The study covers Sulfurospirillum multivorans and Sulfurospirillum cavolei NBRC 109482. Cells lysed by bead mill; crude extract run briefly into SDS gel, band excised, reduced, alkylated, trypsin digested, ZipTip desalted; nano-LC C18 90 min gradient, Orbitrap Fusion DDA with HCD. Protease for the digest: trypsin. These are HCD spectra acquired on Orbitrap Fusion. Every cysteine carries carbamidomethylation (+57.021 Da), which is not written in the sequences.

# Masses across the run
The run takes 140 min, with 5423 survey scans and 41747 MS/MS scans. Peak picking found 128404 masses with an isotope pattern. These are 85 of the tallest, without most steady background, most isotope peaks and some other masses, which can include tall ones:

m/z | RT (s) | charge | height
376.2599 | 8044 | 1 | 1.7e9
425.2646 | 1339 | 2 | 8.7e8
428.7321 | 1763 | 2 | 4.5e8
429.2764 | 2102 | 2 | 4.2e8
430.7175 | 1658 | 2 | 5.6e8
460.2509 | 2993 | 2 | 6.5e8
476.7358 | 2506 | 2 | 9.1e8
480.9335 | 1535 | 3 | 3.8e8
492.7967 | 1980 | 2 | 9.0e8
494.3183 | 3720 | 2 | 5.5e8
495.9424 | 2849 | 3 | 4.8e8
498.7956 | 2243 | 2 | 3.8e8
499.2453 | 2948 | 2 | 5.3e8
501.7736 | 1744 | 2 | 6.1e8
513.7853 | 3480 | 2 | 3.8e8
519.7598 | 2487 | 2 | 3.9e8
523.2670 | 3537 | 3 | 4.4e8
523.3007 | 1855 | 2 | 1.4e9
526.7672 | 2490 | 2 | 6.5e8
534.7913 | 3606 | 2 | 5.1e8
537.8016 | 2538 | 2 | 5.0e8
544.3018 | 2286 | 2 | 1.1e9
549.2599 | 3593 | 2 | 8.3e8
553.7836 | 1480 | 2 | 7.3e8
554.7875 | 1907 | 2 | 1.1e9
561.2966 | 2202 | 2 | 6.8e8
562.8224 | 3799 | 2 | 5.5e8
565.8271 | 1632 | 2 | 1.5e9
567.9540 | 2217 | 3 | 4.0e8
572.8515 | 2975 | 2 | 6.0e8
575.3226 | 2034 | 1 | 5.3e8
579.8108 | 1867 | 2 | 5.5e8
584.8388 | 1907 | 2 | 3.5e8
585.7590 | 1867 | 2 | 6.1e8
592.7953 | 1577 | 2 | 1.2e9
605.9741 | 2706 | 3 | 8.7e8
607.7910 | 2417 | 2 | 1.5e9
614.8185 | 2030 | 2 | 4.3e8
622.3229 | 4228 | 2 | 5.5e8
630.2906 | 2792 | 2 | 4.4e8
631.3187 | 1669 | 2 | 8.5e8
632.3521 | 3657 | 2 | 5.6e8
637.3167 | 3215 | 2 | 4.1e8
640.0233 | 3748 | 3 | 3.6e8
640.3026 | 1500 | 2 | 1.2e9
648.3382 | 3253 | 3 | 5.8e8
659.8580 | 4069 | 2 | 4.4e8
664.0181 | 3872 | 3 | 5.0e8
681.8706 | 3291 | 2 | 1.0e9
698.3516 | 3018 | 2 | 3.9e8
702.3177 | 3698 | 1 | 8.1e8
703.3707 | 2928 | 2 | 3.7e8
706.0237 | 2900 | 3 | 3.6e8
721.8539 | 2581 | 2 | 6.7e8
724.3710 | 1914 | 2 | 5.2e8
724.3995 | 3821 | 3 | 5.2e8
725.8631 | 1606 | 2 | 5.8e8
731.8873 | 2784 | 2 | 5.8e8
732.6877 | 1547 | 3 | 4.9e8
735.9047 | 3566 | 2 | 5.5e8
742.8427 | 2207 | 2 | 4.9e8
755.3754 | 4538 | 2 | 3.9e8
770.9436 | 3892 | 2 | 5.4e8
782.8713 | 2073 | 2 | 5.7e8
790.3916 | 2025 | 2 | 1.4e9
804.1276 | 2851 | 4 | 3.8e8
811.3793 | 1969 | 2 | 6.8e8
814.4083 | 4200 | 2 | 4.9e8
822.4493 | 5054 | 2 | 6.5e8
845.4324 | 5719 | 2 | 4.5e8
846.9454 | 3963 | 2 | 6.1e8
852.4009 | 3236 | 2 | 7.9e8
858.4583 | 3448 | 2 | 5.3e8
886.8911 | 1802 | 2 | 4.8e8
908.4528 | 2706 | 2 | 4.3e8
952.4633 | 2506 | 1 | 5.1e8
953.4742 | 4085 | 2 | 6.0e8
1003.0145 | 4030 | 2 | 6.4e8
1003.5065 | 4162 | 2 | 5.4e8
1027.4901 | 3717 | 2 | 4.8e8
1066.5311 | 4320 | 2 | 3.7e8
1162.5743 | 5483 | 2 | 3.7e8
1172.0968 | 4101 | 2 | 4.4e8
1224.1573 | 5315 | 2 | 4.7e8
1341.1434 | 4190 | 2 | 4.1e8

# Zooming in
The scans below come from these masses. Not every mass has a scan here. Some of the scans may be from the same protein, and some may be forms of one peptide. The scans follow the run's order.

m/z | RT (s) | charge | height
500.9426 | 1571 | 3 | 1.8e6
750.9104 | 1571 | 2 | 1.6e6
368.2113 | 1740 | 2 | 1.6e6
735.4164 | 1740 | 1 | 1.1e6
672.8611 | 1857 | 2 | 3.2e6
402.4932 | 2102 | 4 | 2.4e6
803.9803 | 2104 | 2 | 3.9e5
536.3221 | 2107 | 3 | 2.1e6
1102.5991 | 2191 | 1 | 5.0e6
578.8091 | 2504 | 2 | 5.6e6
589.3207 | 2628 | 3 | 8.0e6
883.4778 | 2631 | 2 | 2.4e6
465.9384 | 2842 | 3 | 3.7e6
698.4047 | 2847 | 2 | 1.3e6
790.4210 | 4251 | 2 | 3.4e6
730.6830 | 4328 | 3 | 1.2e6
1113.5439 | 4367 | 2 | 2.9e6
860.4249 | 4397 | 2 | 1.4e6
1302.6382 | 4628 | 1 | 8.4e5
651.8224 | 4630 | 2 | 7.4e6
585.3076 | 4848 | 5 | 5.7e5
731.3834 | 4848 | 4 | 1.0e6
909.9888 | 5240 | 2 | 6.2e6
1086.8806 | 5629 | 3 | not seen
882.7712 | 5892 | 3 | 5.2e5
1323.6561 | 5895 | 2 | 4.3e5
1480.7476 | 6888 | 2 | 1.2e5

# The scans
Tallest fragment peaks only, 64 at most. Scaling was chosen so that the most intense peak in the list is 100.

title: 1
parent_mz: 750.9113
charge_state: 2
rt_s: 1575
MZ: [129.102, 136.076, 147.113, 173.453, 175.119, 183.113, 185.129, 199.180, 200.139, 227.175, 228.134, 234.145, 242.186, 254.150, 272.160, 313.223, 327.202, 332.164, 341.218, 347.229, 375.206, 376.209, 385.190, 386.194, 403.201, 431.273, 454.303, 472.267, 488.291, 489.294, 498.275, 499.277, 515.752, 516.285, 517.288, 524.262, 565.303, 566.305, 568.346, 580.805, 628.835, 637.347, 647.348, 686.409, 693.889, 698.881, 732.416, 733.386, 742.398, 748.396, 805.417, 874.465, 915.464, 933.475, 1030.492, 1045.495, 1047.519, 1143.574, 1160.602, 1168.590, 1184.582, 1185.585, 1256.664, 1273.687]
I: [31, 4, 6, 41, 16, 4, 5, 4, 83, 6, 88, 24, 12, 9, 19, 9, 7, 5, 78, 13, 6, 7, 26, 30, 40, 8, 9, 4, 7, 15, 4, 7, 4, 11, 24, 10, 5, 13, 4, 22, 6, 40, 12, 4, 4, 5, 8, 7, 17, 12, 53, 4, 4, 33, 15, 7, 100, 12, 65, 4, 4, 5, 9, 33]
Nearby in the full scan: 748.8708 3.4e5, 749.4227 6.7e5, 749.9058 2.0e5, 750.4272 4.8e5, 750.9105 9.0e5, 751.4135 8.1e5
Possible peptides:
- NILLNQGTSEQKR: near certain, 99%
Source protein: 5-histidylcysteine sulfoxide synthase (SMUL_2446, A0AA86AQ72)
Assigned peaks: 175.119 [y1]; 199.180 [internal IL-CO]; 200.139 [a2]; 227.175 [internal IL]; 228.134 [b2]; 313.223 [a3]; 341.218 [b3]; 431.273 [y3]; 454.303 [b4]; 515.752 [y9-NH3++]; 524.262 [y9++]; 568.346 [b5]; 580.805 [y10++]; 628.835 [y11-NH3++]; 637.347 [y11++]; 647.348 [y5]; 693.889 [y12++]; 742.398 [precursor-NH3++]; 748.396 [y6]; 805.417 [y7]; 915.464 [y8-H2O]; 933.475 [y8]; 1030.492 [y9-NH3]; 1047.519 [y9]; 1143.574 [y10-NH3]; 1160.602 [y10]; 1256.664 [y11-NH3]; 1273.687 [y11]

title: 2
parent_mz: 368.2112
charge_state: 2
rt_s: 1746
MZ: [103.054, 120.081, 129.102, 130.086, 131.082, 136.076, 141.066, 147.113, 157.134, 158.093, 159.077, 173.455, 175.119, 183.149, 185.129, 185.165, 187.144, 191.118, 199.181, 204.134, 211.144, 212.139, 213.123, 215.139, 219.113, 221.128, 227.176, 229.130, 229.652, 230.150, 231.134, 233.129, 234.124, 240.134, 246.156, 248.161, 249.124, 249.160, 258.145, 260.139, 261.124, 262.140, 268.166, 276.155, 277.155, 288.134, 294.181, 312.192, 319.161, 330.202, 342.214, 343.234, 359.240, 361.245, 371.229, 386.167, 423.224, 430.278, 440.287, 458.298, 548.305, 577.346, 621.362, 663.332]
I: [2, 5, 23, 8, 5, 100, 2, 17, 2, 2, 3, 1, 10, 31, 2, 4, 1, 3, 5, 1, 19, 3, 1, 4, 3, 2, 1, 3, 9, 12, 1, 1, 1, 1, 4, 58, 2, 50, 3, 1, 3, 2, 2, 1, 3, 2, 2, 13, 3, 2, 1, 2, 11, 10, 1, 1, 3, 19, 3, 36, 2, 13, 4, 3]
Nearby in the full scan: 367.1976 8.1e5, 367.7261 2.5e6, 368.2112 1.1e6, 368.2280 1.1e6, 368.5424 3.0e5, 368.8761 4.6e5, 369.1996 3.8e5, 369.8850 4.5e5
Possible peptides:
- GTFALAR: very likely, 90%
Source protein: 5-histidylcysteine sulfoxide synthase (SMUL_2446, A0AA86AQ72)
Assigned peaks: 120.081 [imm F]; 131.082 [a2]; 141.066 [b2-H2O]; 158.093 [y1-NH3]; 159.077 [b2]; 175.119 [y1]; 229.130 [y2-NH3]; 246.156 [y2]; 288.134 [b3-H2O]; 342.214 [y3-NH3]; 359.240 [y3]; 430.278 [y4]; 577.346 [y5]

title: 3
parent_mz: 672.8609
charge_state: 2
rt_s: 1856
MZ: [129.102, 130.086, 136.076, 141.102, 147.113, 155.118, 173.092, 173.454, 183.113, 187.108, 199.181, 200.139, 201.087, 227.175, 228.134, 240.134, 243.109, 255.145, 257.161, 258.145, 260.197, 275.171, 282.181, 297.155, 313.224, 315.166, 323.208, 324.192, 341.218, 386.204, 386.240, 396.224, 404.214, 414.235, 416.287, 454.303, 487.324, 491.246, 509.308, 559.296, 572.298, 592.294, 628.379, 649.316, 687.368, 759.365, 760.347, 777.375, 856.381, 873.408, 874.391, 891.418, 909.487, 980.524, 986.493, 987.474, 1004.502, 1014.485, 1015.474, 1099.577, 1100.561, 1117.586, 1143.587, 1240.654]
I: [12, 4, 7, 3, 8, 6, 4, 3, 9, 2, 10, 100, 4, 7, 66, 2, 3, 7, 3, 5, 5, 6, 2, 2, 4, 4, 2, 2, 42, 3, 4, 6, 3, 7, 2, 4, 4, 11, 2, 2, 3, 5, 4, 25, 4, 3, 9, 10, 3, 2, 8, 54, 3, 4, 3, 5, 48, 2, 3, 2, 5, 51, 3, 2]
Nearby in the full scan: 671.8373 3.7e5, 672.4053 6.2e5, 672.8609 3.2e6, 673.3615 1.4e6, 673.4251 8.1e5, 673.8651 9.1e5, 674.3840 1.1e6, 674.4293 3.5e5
Against scan 1, the neutral mass is about 156.10 Da lighter. Shared peaks include scan 1's b2, b3 and b4. Moved by the same mass: that scan's y3 to 275.171 (y2 here), y5 to 491.246 (y4 here), y6 to 592.294 (y5 here), y7 to 649.316 (y6 here), y8 to 777.375 (y7 here).
Possible peptides:
- NILLNQGTSEQK: near certain, 99%
Source protein: 5-histidylcysteine sulfoxide synthase (SMUL_2446, A0AA86AQ72)
Assigned peaks: 129.102 [y1-H2O]; 130.086 [y1-NH3]; 147.113 [y1]; 199.181 [internal IL-CO]; 200.139 [a2]; 227.175 [internal IL]; 228.134 [b2]; 243.109 [internal NQ]; 257.161 [y2-H2O]; 258.145 [y2-NH3]; 275.171 [y2]; 313.224 [a3]; 323.208 [b3-H2O]; 324.192 [b3-NH3]; 341.218 [b3]; 386.204 [y3-H2O]; 404.214 [y3]; 454.303 [b4]; 491.246 [y4]; 559.296 [y10++]; 592.294 [y5]; 649.316 [y6]; 759.365 [y7-H2O]; 760.347 [y7-NH3]; 777.375 [y7]; 873.408 [y8-H2O]; 874.391 [y8-NH3]; 891.418 [y8]; 986.493 [y9-H2O]; 987.474 [y9-NH3]; 1004.502 [y9]; 1099.577 [y10-H2O]; 1100.561 [y10-NH3]; 1117.586 [y10]

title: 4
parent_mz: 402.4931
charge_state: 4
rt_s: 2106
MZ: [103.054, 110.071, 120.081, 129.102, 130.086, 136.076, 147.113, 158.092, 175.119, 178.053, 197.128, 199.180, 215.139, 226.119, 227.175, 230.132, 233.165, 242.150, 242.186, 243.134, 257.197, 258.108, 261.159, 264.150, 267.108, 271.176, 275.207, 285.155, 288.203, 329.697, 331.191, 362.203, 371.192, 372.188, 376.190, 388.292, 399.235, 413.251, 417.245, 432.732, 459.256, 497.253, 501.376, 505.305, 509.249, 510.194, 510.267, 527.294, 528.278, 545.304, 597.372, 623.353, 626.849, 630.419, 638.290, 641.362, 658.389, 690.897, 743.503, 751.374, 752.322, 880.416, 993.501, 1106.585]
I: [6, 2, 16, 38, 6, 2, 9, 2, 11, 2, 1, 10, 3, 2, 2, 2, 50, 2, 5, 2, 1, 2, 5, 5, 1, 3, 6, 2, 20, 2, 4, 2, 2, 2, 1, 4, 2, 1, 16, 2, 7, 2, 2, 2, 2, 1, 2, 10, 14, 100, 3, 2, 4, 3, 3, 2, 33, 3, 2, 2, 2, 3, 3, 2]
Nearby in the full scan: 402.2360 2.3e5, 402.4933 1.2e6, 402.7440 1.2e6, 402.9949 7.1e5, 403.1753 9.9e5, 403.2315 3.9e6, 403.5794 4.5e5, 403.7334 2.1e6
Possible peptides:
- IIKNEHELEILKK: very likely, 90%
Source protein: Aminopeptidase (SMUL_0376, A0AA86DX65)
Assigned peaks: 110.071 [imm H]; 129.102 [y1-H2O]; 130.086 [y1-NH3]; 147.113 [y1]; 199.180 [a2]; 227.175 [b2]; 257.197 [y2-H2O]; 275.207 [y2]; 388.292 [y3]; 432.732 [b7++]; 501.376 [y4]; 505.305 [y8++]; 626.849 [y10++]; 630.419 [y5]; 690.897 [y11++]; 743.503 [y6]; 1106.585 [b9]

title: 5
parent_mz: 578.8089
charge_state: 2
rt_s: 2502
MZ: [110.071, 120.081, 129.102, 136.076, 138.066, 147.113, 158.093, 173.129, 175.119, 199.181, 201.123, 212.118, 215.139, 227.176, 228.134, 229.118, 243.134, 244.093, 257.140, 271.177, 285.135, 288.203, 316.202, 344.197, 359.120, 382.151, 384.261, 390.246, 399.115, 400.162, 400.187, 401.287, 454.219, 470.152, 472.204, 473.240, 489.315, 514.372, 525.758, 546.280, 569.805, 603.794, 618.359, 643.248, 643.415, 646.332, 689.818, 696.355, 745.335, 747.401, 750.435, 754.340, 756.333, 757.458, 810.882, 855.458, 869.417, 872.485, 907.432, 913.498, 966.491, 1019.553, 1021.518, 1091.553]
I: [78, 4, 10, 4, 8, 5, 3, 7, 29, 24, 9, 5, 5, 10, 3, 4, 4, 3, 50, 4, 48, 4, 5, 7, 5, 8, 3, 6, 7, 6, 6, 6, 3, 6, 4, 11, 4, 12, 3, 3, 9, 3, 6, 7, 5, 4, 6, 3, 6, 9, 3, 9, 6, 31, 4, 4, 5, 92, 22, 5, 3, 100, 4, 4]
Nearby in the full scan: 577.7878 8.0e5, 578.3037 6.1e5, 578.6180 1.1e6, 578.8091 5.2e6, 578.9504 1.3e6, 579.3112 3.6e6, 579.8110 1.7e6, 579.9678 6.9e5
Possible peptides:
- HFDNEILLR: near certain, 99%
Source protein: NiFe hydrogenase metallocenter assembly protein HypE (hypE, A0AA86AN68)
Assigned peaks: 110.071 [imm H]; 120.081 [imm F]; 158.093 [y1-NH3]; 175.119 [y1]; 199.181 [internal IL-CO]; 215.139 [internal EI-CO]; 227.176 [internal IL]; 243.134 [internal EI]; 244.093 [internal NE]; 257.140 [a2]; 271.177 [y2-NH3]; 285.135 [b2]; 288.203 [y2]; 359.120 [internal DNE]; 382.151 [b3-H2O]; 384.261 [y3-NH3]; 400.162 [b3]; 401.287 [y3]; 472.204 [internal DNEI]; 514.372 [y4]; 569.805 [precursor-H2O++]; 643.248 [b5]; 643.415 [y5]; 756.333 [b6]; 757.458 [y6]; 855.458 [y7-NH3]; 869.417 [b7]; 872.485 [y7]; 1019.553 [y8]

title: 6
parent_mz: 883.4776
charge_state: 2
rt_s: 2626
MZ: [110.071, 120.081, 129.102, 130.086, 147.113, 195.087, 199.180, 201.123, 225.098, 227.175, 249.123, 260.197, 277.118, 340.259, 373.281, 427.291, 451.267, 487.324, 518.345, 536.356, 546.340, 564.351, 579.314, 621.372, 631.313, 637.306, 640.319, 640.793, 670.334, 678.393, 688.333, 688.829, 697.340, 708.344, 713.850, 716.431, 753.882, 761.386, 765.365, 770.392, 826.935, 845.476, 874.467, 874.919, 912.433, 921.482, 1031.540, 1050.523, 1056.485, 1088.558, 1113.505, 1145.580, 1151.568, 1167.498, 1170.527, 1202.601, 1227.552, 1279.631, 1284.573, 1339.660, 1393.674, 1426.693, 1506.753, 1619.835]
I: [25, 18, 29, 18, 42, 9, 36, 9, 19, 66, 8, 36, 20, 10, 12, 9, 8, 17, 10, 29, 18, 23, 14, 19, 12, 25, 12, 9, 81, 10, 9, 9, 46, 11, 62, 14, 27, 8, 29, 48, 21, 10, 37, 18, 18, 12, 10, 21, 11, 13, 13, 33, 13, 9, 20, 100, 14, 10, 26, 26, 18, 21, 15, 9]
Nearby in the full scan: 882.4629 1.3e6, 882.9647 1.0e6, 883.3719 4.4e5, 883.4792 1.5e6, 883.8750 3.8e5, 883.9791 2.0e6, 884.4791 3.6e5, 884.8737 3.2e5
Possible peptides:
- ILLSHGGGGEETQNLIK: near certain, 99%
Source protein: NiFe hydrogenase metallocenter assembly protein HypE (hypE, A0AA86AN68)
Assigned peaks: 110.071 [imm H]; 129.102 [y1-H2O]; 130.086 [y1-NH3]; 147.113 [y1]; 195.087 [internal HG]; 199.180 [a2]; 201.123 [internal LS]; 225.098 [internal SH]; 227.175 [b2]; 260.197 [y2]; 340.259 [b3]; 373.281 [y3]; 427.291 [b4]; 451.267 [internal LLSH]; 487.324 [y4]; 536.356 [a5]; 546.340 [b5-H2O]; 564.351 [b5]; 621.372 [b6]; 631.313 [b13-H2O++]; 640.319 [b13++]; 670.334 [y13++]; 678.393 [b7]; 688.333 [b14-H2O++]; 688.829 [b14-NH3++]; 697.340 [b14++]; 713.850 [y14++]; 716.431 [y6]; 753.882 [b15++]; 761.386 [y15-H2O++]; 770.392 [y15++]; 826.935 [y16++]; 845.476 [y7]; 874.467 [precursor-H2O++]; 921.482 [b10]; 1031.540 [y9]; 1050.523 [b11]; 1088.558 [y10]; 1145.580 [y11]; 1151.568 [b12]; 1202.601 [y12]; 1279.631 [b13]; 1339.660 [y13]; 1393.674 [b14]; 1426.693 [y14]; 1506.753 [b15]; 1619.835 [b16]

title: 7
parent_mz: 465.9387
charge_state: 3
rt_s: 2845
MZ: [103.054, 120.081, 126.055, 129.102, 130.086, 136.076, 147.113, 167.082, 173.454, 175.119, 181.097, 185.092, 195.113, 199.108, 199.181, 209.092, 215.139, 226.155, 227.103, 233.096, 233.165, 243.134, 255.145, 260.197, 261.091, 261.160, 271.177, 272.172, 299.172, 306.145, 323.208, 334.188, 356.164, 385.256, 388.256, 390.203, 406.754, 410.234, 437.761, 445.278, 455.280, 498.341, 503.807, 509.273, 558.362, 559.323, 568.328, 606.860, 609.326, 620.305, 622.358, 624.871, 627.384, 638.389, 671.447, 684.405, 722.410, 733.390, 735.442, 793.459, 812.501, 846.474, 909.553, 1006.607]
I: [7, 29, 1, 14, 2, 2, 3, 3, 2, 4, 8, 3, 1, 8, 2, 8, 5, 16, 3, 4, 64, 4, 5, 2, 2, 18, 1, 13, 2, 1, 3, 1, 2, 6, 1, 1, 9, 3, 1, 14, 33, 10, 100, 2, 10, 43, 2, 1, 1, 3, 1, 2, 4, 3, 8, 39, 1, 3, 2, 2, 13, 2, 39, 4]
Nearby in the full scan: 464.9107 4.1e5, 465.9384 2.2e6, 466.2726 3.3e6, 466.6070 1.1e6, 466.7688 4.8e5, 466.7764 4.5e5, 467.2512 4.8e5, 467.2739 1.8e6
Possible peptides:
- FLEPPKGELLPR: near certain, 99%
Source protein: NiFe hydrogenase metallocenter assembly protein HypE (hypE, A0AA86AN68)
Assigned peaks: 120.081 [imm F]; 175.119 [y1]; 195.113 [internal PP]; 199.108 [internal EP-CO]; 209.092 [internal EP-H2O]; 215.139 [internal LE-CO]; 226.155 [internal PK]; 227.103 [internal EP]; 233.165 [a2]; 243.134 [internal LE]; 255.145 [y2-NH3]; 261.160 [b2]; 272.172 [y2]; 323.208 [internal PPK]; 385.256 [y3]; 390.203 [b3]; 406.754 [y7++]; 455.280 [y8++]; 498.341 [y4]; 503.807 [y9++]; 509.273 [internal PPKGE]; 559.323 [y10-H2O++]; 568.328 [y10++]; 622.358 [internal PPKGEL]; 624.871 [y11++]; 627.384 [y5]; 638.389 [internal PKGELL]; 684.405 [y6]; 812.501 [y7]; 909.553 [y8]; 1006.607 [y9]

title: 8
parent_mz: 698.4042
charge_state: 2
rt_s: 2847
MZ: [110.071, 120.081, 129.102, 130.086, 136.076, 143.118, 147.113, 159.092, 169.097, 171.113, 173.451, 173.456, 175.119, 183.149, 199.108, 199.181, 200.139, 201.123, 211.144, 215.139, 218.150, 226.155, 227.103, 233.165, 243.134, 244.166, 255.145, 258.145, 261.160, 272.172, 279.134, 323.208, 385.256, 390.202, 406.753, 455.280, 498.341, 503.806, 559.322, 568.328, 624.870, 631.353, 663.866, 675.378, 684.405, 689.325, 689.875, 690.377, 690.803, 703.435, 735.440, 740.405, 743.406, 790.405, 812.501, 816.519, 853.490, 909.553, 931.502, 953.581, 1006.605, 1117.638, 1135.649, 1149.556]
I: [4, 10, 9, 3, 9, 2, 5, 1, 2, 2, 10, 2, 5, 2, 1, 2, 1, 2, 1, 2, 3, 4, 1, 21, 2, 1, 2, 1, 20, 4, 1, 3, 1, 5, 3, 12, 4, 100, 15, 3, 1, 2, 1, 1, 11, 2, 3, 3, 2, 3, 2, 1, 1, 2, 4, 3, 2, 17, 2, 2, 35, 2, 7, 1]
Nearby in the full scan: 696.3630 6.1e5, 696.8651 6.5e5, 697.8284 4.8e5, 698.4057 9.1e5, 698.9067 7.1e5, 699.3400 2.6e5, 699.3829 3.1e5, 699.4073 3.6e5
The same neutral mass as scan 7, in a different charge state and at about the same time. Shared peaks include scan 7's y7, y7++, y8, y8++, y9, y9++, y10++ and y11++.
Possible peptides:
- FLEPPKGELLPR: near certain, 99%
Source protein: NiFe hydrogenase metallocenter assembly protein HypE (hypE, A0AA86AN68)
Assigned peaks: 120.081 [imm F]; 175.119 [y1]; 183.149 [internal LP-CO]; 199.108 [internal EP-CO]; 211.144 [internal LP]; 215.139 [internal LE-CO]; 226.155 [internal PK]; 227.103 [internal EP]; 233.165 [a2]; 243.134 [internal LE]; 255.145 [y2-NH3]; 261.160 [b2]; 272.172 [y2]; 323.208 [internal PPK]; 385.256 [y3]; 390.202 [b3]; 406.753 [y7++]; 455.280 [y8++]; 498.341 [y4]; 503.806 [y9++]; 559.322 [y10-H2O++]; 568.328 [y10++]; 624.870 [y11++]; 684.405 [y6]; 812.501 [y7]; 909.553 [y8]; 1006.605 [y9]; 1117.638 [y10-H2O]; 1135.649 [y10]

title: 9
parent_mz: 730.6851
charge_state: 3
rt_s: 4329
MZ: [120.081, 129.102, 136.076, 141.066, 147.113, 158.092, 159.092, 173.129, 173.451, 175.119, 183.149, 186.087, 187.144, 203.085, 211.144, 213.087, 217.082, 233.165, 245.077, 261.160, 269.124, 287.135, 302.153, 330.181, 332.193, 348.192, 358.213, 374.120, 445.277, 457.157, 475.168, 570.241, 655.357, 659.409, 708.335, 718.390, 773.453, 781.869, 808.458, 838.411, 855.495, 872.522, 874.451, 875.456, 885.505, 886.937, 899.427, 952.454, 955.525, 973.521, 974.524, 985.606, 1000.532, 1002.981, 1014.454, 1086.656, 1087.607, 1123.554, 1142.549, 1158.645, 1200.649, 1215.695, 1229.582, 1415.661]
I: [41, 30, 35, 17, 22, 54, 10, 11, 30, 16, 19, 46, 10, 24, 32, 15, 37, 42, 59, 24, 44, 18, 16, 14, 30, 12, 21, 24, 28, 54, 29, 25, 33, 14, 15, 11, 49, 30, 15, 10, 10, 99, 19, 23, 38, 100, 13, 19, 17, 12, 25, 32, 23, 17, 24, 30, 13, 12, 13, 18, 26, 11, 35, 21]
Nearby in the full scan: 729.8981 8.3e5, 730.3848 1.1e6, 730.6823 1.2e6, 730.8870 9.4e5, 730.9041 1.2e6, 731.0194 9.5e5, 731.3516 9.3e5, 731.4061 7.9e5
Possible peptides:
- NATMPLFWSKDEDGYFLR: near certain, 99%
Source protein: 5-histidylcysteine sulfoxide synthase (SMUL_2446, A0AA86AQ72)
Assigned peaks: 120.081 [imm F]; 136.076 [imm Y]; 158.092 [a2]; 159.092 [imm W]; 175.119 [y1]; 186.087 [b2]; 269.124 [b3-H2O]; 287.135 [b3]; 358.213 [internal PLF]; 655.357 [y5]; 708.335 [y11++]; 781.869 [y12++]; 838.411 [y13++]; 886.937 [y14++]; 899.427 [y7]; 952.454 [y15++]; 1002.981 [y16++]; 1014.454 [y8]; 1142.549 [y9]; 1229.582 [y10]; 1415.661 [y11]

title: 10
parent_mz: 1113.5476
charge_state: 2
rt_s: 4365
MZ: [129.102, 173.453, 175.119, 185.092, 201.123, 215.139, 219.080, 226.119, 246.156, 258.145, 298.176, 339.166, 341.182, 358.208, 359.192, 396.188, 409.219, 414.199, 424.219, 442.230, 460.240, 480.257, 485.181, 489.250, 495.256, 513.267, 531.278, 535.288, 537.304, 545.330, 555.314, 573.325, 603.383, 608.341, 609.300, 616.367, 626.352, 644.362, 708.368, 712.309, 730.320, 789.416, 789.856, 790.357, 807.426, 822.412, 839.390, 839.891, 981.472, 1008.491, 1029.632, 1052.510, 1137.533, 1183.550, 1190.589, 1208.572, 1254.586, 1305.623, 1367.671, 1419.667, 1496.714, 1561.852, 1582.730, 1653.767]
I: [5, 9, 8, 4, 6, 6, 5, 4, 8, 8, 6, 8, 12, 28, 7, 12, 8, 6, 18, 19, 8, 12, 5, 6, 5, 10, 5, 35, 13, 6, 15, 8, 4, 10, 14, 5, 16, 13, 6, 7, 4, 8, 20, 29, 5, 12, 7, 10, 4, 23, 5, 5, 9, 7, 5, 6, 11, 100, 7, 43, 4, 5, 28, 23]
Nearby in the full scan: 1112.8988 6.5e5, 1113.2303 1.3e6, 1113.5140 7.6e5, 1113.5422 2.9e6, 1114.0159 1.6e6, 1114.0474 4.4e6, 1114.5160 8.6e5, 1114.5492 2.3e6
Possible peptides:
- SGITTLAYNPAEWNVEAYAR: near certain, 99%
Source protein: Aminopeptidase (SMUL_0376, A0AA86DX65)
Assigned peaks: 175.119 [y1]; 215.139 [internal IT]; 246.156 [y2]; 258.145 [b3]; 341.182 [b4-H2O]; 359.192 [b4]; 409.219 [y3]; 442.230 [b5-H2O]; 460.240 [b5]; 480.257 [y4]; 545.330 [a6]; 555.314 [b6-H2O]; 573.325 [b6]; 609.300 [y5]; 616.367 [a7]; 626.352 [b7-H2O]; 644.362 [b7]; 708.368 [y6]; 789.416 [b8-H2O]; 807.426 [b8]; 822.412 [y7]; 1008.491 [y8]; 1137.533 [y9]; 1208.572 [y10]; 1305.623 [y11]; 1419.667 [y12]; 1582.730 [y13]; 1653.767 [y14]
Apparently also in the isolation window: EVQGMNAELAMASLEFM(+15.99)PNK (2+), giving 358.208 [y3]; 414.199 [b4]; 730.320 [b7]; 981.472 [y8]; 1052.510 [y9]; 1183.550 [y10]; 1254.586 [y11]; 1367.671 [y12]; 1496.714 [y13]

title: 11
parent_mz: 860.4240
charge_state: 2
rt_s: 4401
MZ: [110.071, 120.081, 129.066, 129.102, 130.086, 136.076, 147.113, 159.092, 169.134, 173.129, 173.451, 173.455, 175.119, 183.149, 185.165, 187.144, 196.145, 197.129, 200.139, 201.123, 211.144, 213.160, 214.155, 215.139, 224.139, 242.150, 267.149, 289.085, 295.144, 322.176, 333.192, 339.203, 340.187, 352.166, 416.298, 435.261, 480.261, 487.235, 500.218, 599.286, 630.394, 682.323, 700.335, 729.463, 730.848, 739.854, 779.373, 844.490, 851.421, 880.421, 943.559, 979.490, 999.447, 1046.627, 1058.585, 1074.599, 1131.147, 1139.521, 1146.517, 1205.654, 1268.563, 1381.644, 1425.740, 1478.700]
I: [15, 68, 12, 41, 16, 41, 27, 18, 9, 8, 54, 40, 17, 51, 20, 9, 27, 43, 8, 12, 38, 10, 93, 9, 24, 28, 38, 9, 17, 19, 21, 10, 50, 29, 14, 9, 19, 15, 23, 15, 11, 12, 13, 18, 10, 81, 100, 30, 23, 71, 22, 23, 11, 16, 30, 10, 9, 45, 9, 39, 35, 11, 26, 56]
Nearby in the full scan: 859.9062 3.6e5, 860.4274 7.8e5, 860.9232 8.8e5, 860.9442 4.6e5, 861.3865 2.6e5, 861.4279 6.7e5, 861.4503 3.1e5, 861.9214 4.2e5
Possible peptides:
- QLPLECVTPSDFWK: near certain, 99%
Source protein: 5-histidylcysteine sulfoxide synthase (SMUL_2446, A0AA86AQ72)
Assigned peaks: 120.081 [imm F]; 129.102 [y1-H2O]; 130.086 [y1-NH3]; 147.113 [y1]; 159.092 [imm W]; 173.129 [internal VT-CO]; 183.149 [internal LP-CO]; 201.123 [internal VT]; 211.144 [internal LP]; 214.155 [a2]; 224.139 [b2-H2O]; 242.150 [b2]; 322.176 [b3-NH3]; 333.192 [y2]; 339.203 [b3]; 340.187 [internal PLE]; 435.261 [b4-NH3]; 480.261 [y3]; 500.218 [internal PLEC]; 599.286 [internal PLECV]; 682.323 [y5]; 700.335 [internal PLECVT]; 730.848 [y12-H2O++]; 739.854 [y12++]; 779.373 [y6]; 851.421 [precursor-H2O++]; 880.421 [y7]; 979.490 [y8]; 1139.521 [y9]; 1268.563 [y10]; 1381.644 [y11]; 1478.700 [y12]

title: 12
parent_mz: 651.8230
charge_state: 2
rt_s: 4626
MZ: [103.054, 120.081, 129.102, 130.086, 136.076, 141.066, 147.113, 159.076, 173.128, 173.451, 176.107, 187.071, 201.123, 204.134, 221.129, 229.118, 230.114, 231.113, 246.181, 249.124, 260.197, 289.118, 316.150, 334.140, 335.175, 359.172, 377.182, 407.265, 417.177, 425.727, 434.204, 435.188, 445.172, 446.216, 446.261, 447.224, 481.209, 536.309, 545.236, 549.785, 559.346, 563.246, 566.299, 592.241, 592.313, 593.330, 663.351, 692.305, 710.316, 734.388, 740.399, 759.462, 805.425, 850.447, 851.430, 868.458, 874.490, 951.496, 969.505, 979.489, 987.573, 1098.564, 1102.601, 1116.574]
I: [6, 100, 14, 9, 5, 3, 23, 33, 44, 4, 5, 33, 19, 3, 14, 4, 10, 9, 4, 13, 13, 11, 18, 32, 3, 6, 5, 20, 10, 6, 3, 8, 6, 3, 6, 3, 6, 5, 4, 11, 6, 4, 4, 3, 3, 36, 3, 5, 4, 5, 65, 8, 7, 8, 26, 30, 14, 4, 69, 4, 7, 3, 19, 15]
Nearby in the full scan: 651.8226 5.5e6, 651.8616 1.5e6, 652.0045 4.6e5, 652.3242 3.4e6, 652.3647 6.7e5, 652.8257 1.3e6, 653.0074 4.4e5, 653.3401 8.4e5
Possible peptides:
- DAFTQFGEFLK: near certain, 99%
Source protein: Aminopeptidase (SMUL_0376, A0AA86DX65)
Assigned peaks: 120.081 [imm F]; 129.102 [y1-H2O]; 130.086 [y1-NH3]; 147.113 [y1]; 159.076 [a2]; 187.071 [b2]; 221.129 [internal FT-CO]; 230.114 [internal TQ]; 231.113 [internal FT-H2O]; 249.124 [internal FT]; 260.197 [y2]; 334.140 [b3]; 359.172 [internal FTQ-H2O]; 377.182 [internal FTQ]; 407.265 [y3]; 417.177 [b4-H2O]; 425.727 [y7-H2O++]; 434.204 [internal TQFG]; 435.188 [b4]; 447.224 [internal GEFL]; 481.209 [internal FGEF]; 536.309 [y4]; 545.236 [b5-H2O]; 549.785 [y9-H2O++]; 563.246 [b5]; 593.330 [y5]; 692.305 [b6-H2O]; 710.316 [b6]; 740.399 [y6]; 850.447 [y7-H2O]; 851.430 [y7-NH3]; 868.458 [y7]; 951.496 [y8-H2O]; 969.505 [y8]; 1098.564 [y9-H2O]; 1116.574 [y9]
Apparently also in the isolation window: SLDLDSIIAEVK (2+), giving 201.123 [b2]; 246.181 [y2]; 316.150 [b3]; 446.261 [y4]; 559.346 [y5]; 759.462 [y7]; 874.490 [y8]; 987.573 [y9]; 1102.601 [y10]

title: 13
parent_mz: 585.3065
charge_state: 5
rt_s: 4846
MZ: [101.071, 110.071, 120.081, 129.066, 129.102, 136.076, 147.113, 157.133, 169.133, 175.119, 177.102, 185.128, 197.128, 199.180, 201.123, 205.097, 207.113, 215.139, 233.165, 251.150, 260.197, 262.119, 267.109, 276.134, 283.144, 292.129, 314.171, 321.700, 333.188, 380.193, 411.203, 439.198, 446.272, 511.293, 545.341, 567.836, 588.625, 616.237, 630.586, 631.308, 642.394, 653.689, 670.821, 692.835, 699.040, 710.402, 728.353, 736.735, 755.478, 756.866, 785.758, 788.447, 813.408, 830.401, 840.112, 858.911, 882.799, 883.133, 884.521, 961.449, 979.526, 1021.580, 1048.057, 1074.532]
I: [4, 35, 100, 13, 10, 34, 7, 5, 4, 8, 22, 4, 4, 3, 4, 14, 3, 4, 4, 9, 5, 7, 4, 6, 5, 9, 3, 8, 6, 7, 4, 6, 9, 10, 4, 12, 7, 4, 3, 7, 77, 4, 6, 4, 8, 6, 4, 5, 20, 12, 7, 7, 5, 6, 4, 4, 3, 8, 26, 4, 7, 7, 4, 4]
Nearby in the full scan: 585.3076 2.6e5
Possible peptides:
- AGFGAYFIHSTGHGVGLDIHELPVISAR at M+1: near certain, 99%
Source protein: Aminopeptidase (SMUL_0376, A0AA86DX65)
Assigned peaks: 101.071 [a2]; 110.071 [imm H]; 120.081 [imm F]; 129.066 [b2]; 136.076 [imm Y]; 169.133 [internal PV-CO]; 175.119 [y1]; 177.102 [internal GF-CO]; 197.128 [internal PV]; 201.123 [internal IS]; 205.097 [internal GF]; 251.150 [internal IH]; 262.119 [internal GFG]; 267.109 [internal HE]; 276.134 [b3]; 292.129 [internal GAY]; 321.700 [y6++]; 333.188 [y3]; 380.193 [internal IHE]; 439.198 [internal FGAY]; 446.272 [y4]; 511.293 [y9++]; 545.341 [y5]; 567.836 [y10++]; 642.394 [y6]; 699.040 [y20+++]; 710.402 [y13++]; 736.735 [y21+++]; 755.478 [y7]; 785.758 [y22+++]; 788.447 [y15++]; 840.112 [y23+++]; 882.799 [y25+++]; 883.133 [y25+++ isotope]; 884.521 [y8]; 979.526 [y19++]; 1021.580 [y9]; 1048.057 [y20++]

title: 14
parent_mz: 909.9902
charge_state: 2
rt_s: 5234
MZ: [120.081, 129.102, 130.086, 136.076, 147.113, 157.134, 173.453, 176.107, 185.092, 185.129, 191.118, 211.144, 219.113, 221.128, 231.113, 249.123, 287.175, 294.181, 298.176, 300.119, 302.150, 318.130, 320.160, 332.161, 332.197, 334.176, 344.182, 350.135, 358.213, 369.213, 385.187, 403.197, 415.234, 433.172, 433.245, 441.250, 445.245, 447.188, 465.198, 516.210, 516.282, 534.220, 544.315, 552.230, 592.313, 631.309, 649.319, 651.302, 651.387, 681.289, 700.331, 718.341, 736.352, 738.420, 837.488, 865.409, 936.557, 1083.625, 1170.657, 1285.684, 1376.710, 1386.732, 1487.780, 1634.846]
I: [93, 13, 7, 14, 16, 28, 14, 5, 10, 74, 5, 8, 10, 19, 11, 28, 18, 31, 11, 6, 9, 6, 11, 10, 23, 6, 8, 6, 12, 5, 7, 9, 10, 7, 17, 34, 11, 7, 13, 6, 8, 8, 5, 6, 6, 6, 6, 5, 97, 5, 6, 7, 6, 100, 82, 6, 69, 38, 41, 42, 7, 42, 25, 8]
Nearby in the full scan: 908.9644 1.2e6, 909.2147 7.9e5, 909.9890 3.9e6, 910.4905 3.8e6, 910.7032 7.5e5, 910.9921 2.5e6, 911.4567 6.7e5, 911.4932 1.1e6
Possible peptides:
- IAFTTDSFVVSPLFFK: near certain, 99%
Source protein: NiFe hydrogenase metallocenter assembly protein HypE (hypE, A0AA86AN68)
Assigned peaks: 120.081 [imm F]; 129.102 [y1-H2O]; 130.086 [y1-NH3]; 147.113 [y1]; 157.134 [a2]; 185.092 [internal SP]; 185.129 [b2]; 191.118 [internal AF-CO]; 211.144 [internal PL]; 219.113 [internal AF]; 221.128 [internal FT-CO]; 231.113 [internal FT-H2O]; 249.123 [internal FT]; 294.181 [y2]; 298.176 [internal SPL]; 300.119 [internal TTD-H2O]; 302.150 [internal AFT-H2O]; 318.130 [internal TTD]; 320.160 [internal AFT]; 332.197 [b3]; 334.176 [internal SFV]; 350.135 [internal DSF]; 358.213 [internal PLF]; 415.234 [b4-H2O]; 433.245 [b4]; 441.250 [y3]; 445.245 [internal SPLF]; 465.198 [internal FTTD]; 516.282 [b5-H2O]; 631.309 [b6-H2O]; 649.319 [b6]; 651.387 [y5]; 718.341 [b7-H2O]; 736.352 [b7]; 738.420 [y6]; 837.488 [y7]; 865.409 [b8-H2O]; 936.557 [y8]; 1083.625 [y9]; 1170.657 [y10]; 1285.684 [y11]; 1386.732 [y12]; 1487.780 [y13]; 1634.846 [y14]

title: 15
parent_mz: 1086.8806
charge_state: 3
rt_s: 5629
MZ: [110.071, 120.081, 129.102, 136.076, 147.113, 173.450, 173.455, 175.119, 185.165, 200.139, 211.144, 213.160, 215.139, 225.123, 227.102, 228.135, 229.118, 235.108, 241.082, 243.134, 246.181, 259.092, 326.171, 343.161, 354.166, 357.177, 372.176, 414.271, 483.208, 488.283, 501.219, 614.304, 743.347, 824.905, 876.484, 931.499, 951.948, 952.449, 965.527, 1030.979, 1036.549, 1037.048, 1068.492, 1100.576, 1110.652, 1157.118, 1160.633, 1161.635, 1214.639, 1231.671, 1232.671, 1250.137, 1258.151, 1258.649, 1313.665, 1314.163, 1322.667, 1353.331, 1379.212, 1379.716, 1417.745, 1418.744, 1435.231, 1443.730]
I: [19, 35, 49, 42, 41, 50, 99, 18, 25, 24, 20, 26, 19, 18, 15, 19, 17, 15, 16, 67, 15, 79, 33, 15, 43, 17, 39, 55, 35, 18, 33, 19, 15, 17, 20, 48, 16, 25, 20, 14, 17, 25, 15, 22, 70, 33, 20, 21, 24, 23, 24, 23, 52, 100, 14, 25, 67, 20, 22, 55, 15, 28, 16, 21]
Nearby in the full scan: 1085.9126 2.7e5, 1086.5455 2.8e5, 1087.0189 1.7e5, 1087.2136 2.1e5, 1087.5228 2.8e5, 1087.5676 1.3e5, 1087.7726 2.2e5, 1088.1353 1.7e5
Possible peptides:
- EEIELESDLQTDCASLWKPVEALINAGVK at M+1: very likely, 90%
Source protein: NiFe hydrogenase metallocenter assembly protein HypE (hypE, A0AA86AN68)
Assigned peaks: 129.102 [y1-H2O]; 147.113 [y1]; 228.135 [internal AGV]; 241.082 [b2-H2O]; 246.181 [y2]; 259.092 [b2]; 326.171 [internal PVE]; 354.166 [b3-H2O]; 357.177 [internal DLQ]; 372.176 [b3]; 483.208 [b4-H2O]; 488.283 [y5]; 501.219 [b4]; 614.304 [b5]; 743.347 [b6]; 1036.549 [y19++]; 1037.048 [y19++ isotope]; 1100.576 [y20++]; 1110.652 [y11]; 1157.118 [y21++]; 1214.639 [y22++]; 1258.151 [y23++]; 1258.649 [y23++ isotope]; 1313.665 [y24-H2O++]; 1314.163 [y24-NH3++]; 1322.667 [y24++]; 1379.212 [y25++]; 1379.716 [y25++ isotope]; 1435.231 [y26-NH3++]; 1443.730 [y26++]

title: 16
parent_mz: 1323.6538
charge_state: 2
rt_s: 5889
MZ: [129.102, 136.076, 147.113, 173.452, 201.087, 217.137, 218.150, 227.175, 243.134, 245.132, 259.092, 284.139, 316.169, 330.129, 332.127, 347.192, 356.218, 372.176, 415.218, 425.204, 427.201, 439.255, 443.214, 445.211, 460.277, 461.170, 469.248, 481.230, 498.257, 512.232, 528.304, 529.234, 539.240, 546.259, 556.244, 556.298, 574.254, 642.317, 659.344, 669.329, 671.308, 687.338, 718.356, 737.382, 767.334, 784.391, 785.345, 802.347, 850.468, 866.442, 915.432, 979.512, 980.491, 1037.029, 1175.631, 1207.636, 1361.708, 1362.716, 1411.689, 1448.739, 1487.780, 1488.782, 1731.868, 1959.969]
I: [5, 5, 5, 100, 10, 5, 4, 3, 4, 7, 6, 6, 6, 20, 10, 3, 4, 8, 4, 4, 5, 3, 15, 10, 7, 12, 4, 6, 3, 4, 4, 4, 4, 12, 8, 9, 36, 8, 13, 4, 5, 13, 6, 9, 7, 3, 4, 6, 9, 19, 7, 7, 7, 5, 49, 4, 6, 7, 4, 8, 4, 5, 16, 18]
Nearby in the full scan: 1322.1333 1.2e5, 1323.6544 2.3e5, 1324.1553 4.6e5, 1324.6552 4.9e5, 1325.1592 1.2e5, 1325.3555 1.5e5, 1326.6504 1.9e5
Possible peptides:
- LMAEEIPMPWSWPVEINYLEAK: near certain, 99%
Source protein: 5-histidylcysteine sulfoxide synthase (SMUL_2446, A0AA86AQ72)
Assigned peaks: 129.102 [y1-H2O]; 136.076 [imm Y]; 147.113 [y1]; 201.087 [internal AE]; 217.137 [a2]; 218.150 [y2]; 243.134 [internal EI]; 245.132 [b2]; 259.092 [internal EE]; 284.139 [internal PW]; 316.169 [b3]; 330.129 [internal AEE]; 332.127 [internal MAE]; 347.192 [y3]; 372.176 [internal EEI]; 427.201 [b4-H2O]; 439.255 [internal PVEI]; 443.214 [internal AEEI]; 445.211 [b4]; 460.277 [y4]; 461.170 [internal MAEE]; 512.232 [internal PMPW]; 546.259 [a5]; 556.244 [b5-H2O]; 574.254 [b5]; 659.344 [a6]; 669.329 [b6-H2O]; 687.338 [b6]; 737.382 [y6]; 784.391 [b7]; 785.345 [internal PMPWSW]; 850.468 [y7]; 866.442 [y14++]; 915.432 [b8]; 979.512 [y8]; 980.491 [y16++]; 1037.029 [y17++]; 1175.631 [y10]; 1361.708 [y11]; 1362.716 [y11 isotope]; 1448.739 [y12]; 1731.868 [y14]; 1959.969 [y16]

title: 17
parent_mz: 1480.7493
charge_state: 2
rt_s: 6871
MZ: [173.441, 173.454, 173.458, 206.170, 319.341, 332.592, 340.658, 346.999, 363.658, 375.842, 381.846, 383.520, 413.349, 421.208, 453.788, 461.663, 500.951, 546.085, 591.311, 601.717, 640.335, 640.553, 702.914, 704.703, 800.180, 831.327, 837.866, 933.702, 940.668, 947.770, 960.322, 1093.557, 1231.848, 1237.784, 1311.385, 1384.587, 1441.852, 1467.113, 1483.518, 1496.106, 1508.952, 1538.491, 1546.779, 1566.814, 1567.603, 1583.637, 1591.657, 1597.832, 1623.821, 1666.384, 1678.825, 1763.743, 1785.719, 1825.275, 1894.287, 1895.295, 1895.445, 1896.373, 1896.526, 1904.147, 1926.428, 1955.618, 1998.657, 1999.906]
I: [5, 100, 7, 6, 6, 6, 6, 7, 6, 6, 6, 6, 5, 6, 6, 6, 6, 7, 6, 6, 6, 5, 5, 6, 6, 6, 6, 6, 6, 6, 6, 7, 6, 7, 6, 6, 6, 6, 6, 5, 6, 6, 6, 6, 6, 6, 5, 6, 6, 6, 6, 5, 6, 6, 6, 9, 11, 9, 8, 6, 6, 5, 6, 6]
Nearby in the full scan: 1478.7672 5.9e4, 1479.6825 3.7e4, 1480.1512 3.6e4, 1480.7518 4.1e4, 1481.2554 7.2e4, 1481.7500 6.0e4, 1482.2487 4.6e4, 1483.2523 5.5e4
Possible peptides: unidentified

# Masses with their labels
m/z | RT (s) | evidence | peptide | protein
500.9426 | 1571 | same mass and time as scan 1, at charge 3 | NILLNQGTSEQKR | 5-histidylcysteine sulfoxide synthase (A0AA86AQ72)
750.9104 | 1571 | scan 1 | NILLNQGTSEQKR | 5-histidylcysteine sulfoxide synthase (A0AA86AQ72)
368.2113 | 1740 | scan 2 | GTFALAR | 5-histidylcysteine sulfoxide synthase (A0AA86AQ72)
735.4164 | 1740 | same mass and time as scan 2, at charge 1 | GTFALAR | 5-histidylcysteine sulfoxide synthase (A0AA86AQ72)
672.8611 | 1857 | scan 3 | NILLNQGTSEQK | 5-histidylcysteine sulfoxide synthase (A0AA86AQ72)
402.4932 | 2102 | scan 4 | IIKNEHELEILKK | Aminopeptidase (A0AA86DX65)
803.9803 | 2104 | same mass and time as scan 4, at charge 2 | IIKNEHELEILKK | Aminopeptidase (A0AA86DX65)
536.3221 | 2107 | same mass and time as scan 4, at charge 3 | IIKNEHELEILKK | Aminopeptidase (A0AA86DX65)
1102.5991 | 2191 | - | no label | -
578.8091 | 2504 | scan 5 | HFDNEILLR | hypE
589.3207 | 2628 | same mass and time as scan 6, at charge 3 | ILLSHGGGGEETQNLIK | hypE
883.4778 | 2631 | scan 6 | ILLSHGGGGEETQNLIK | hypE
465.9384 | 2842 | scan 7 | FLEPPKGELLPR | hypE
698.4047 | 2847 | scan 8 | FLEPPKGELLPR | hypE
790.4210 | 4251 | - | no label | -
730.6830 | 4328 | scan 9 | NATMPLFWSKDEDGYFLR | 5-histidylcysteine sulfoxide synthase (A0AA86AQ72)
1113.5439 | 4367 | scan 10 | SGITTLAYNPAEWNVEAYAR | Aminopeptidase (A0AA86DX65)
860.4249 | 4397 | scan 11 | QLPLECVTPSDFWK | 5-histidylcysteine sulfoxide synthase (A0AA86AQ72)
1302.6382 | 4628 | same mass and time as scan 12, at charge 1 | DAFTQFGEFLK | Aminopeptidase (A0AA86DX65)
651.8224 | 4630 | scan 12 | DAFTQFGEFLK | Aminopeptidase (A0AA86DX65)
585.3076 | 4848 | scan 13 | AGFGAYFIHSTGHGVGLDIHELPVISAR at M+1 | Aminopeptidase (A0AA86DX65)
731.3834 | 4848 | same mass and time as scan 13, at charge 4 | AGFGAYFIHSTGHGVGLDIHELPVISAR at M+1 | Aminopeptidase (A0AA86DX65)
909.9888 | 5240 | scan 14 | IAFTTDSFVVSPLFFK | hypE
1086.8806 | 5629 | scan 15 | EEIELESDLQTDCASLWKPVEALINAGVK at M+1 | hypE
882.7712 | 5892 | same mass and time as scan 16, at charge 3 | LMAEEIPMPWSWPVEINYLEAK | 5-histidylcysteine sulfoxide synthase (A0AA86AQ72)
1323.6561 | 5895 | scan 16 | LMAEEIPMPWSWPVEINYLEAK | 5-histidylcysteine sulfoxide synthase (A0AA86AQ72)
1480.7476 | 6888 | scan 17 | no label | -

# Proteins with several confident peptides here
- Scans 1, 2, 3, 9, 11 and 16: 6 peptides of 5-histidylcysteine sulfoxide synthase (SMUL_2446, A0AA86AQ72). These scans cover residues 8-20, 169-182, 269-308 and 508-514 of its 696 residues.
- Scans 4, 10, 12 and 13: 4 peptides of Aminopeptidase (SMUL_0376, A0AA86DX65). These scans cover residues 71-90, 111-123, 130-140 and 273-300 of its 342 residues.
- Scans 5, 6, 7, 8, 14 and 15: 5 peptides of NiFe hydrogenase metallocenter assembly protein HypE (hypE, A0AA86AN68). These scans cover residues 5-21, 27-35, 49-64, 183-211 and 321-332 of its 334 residues.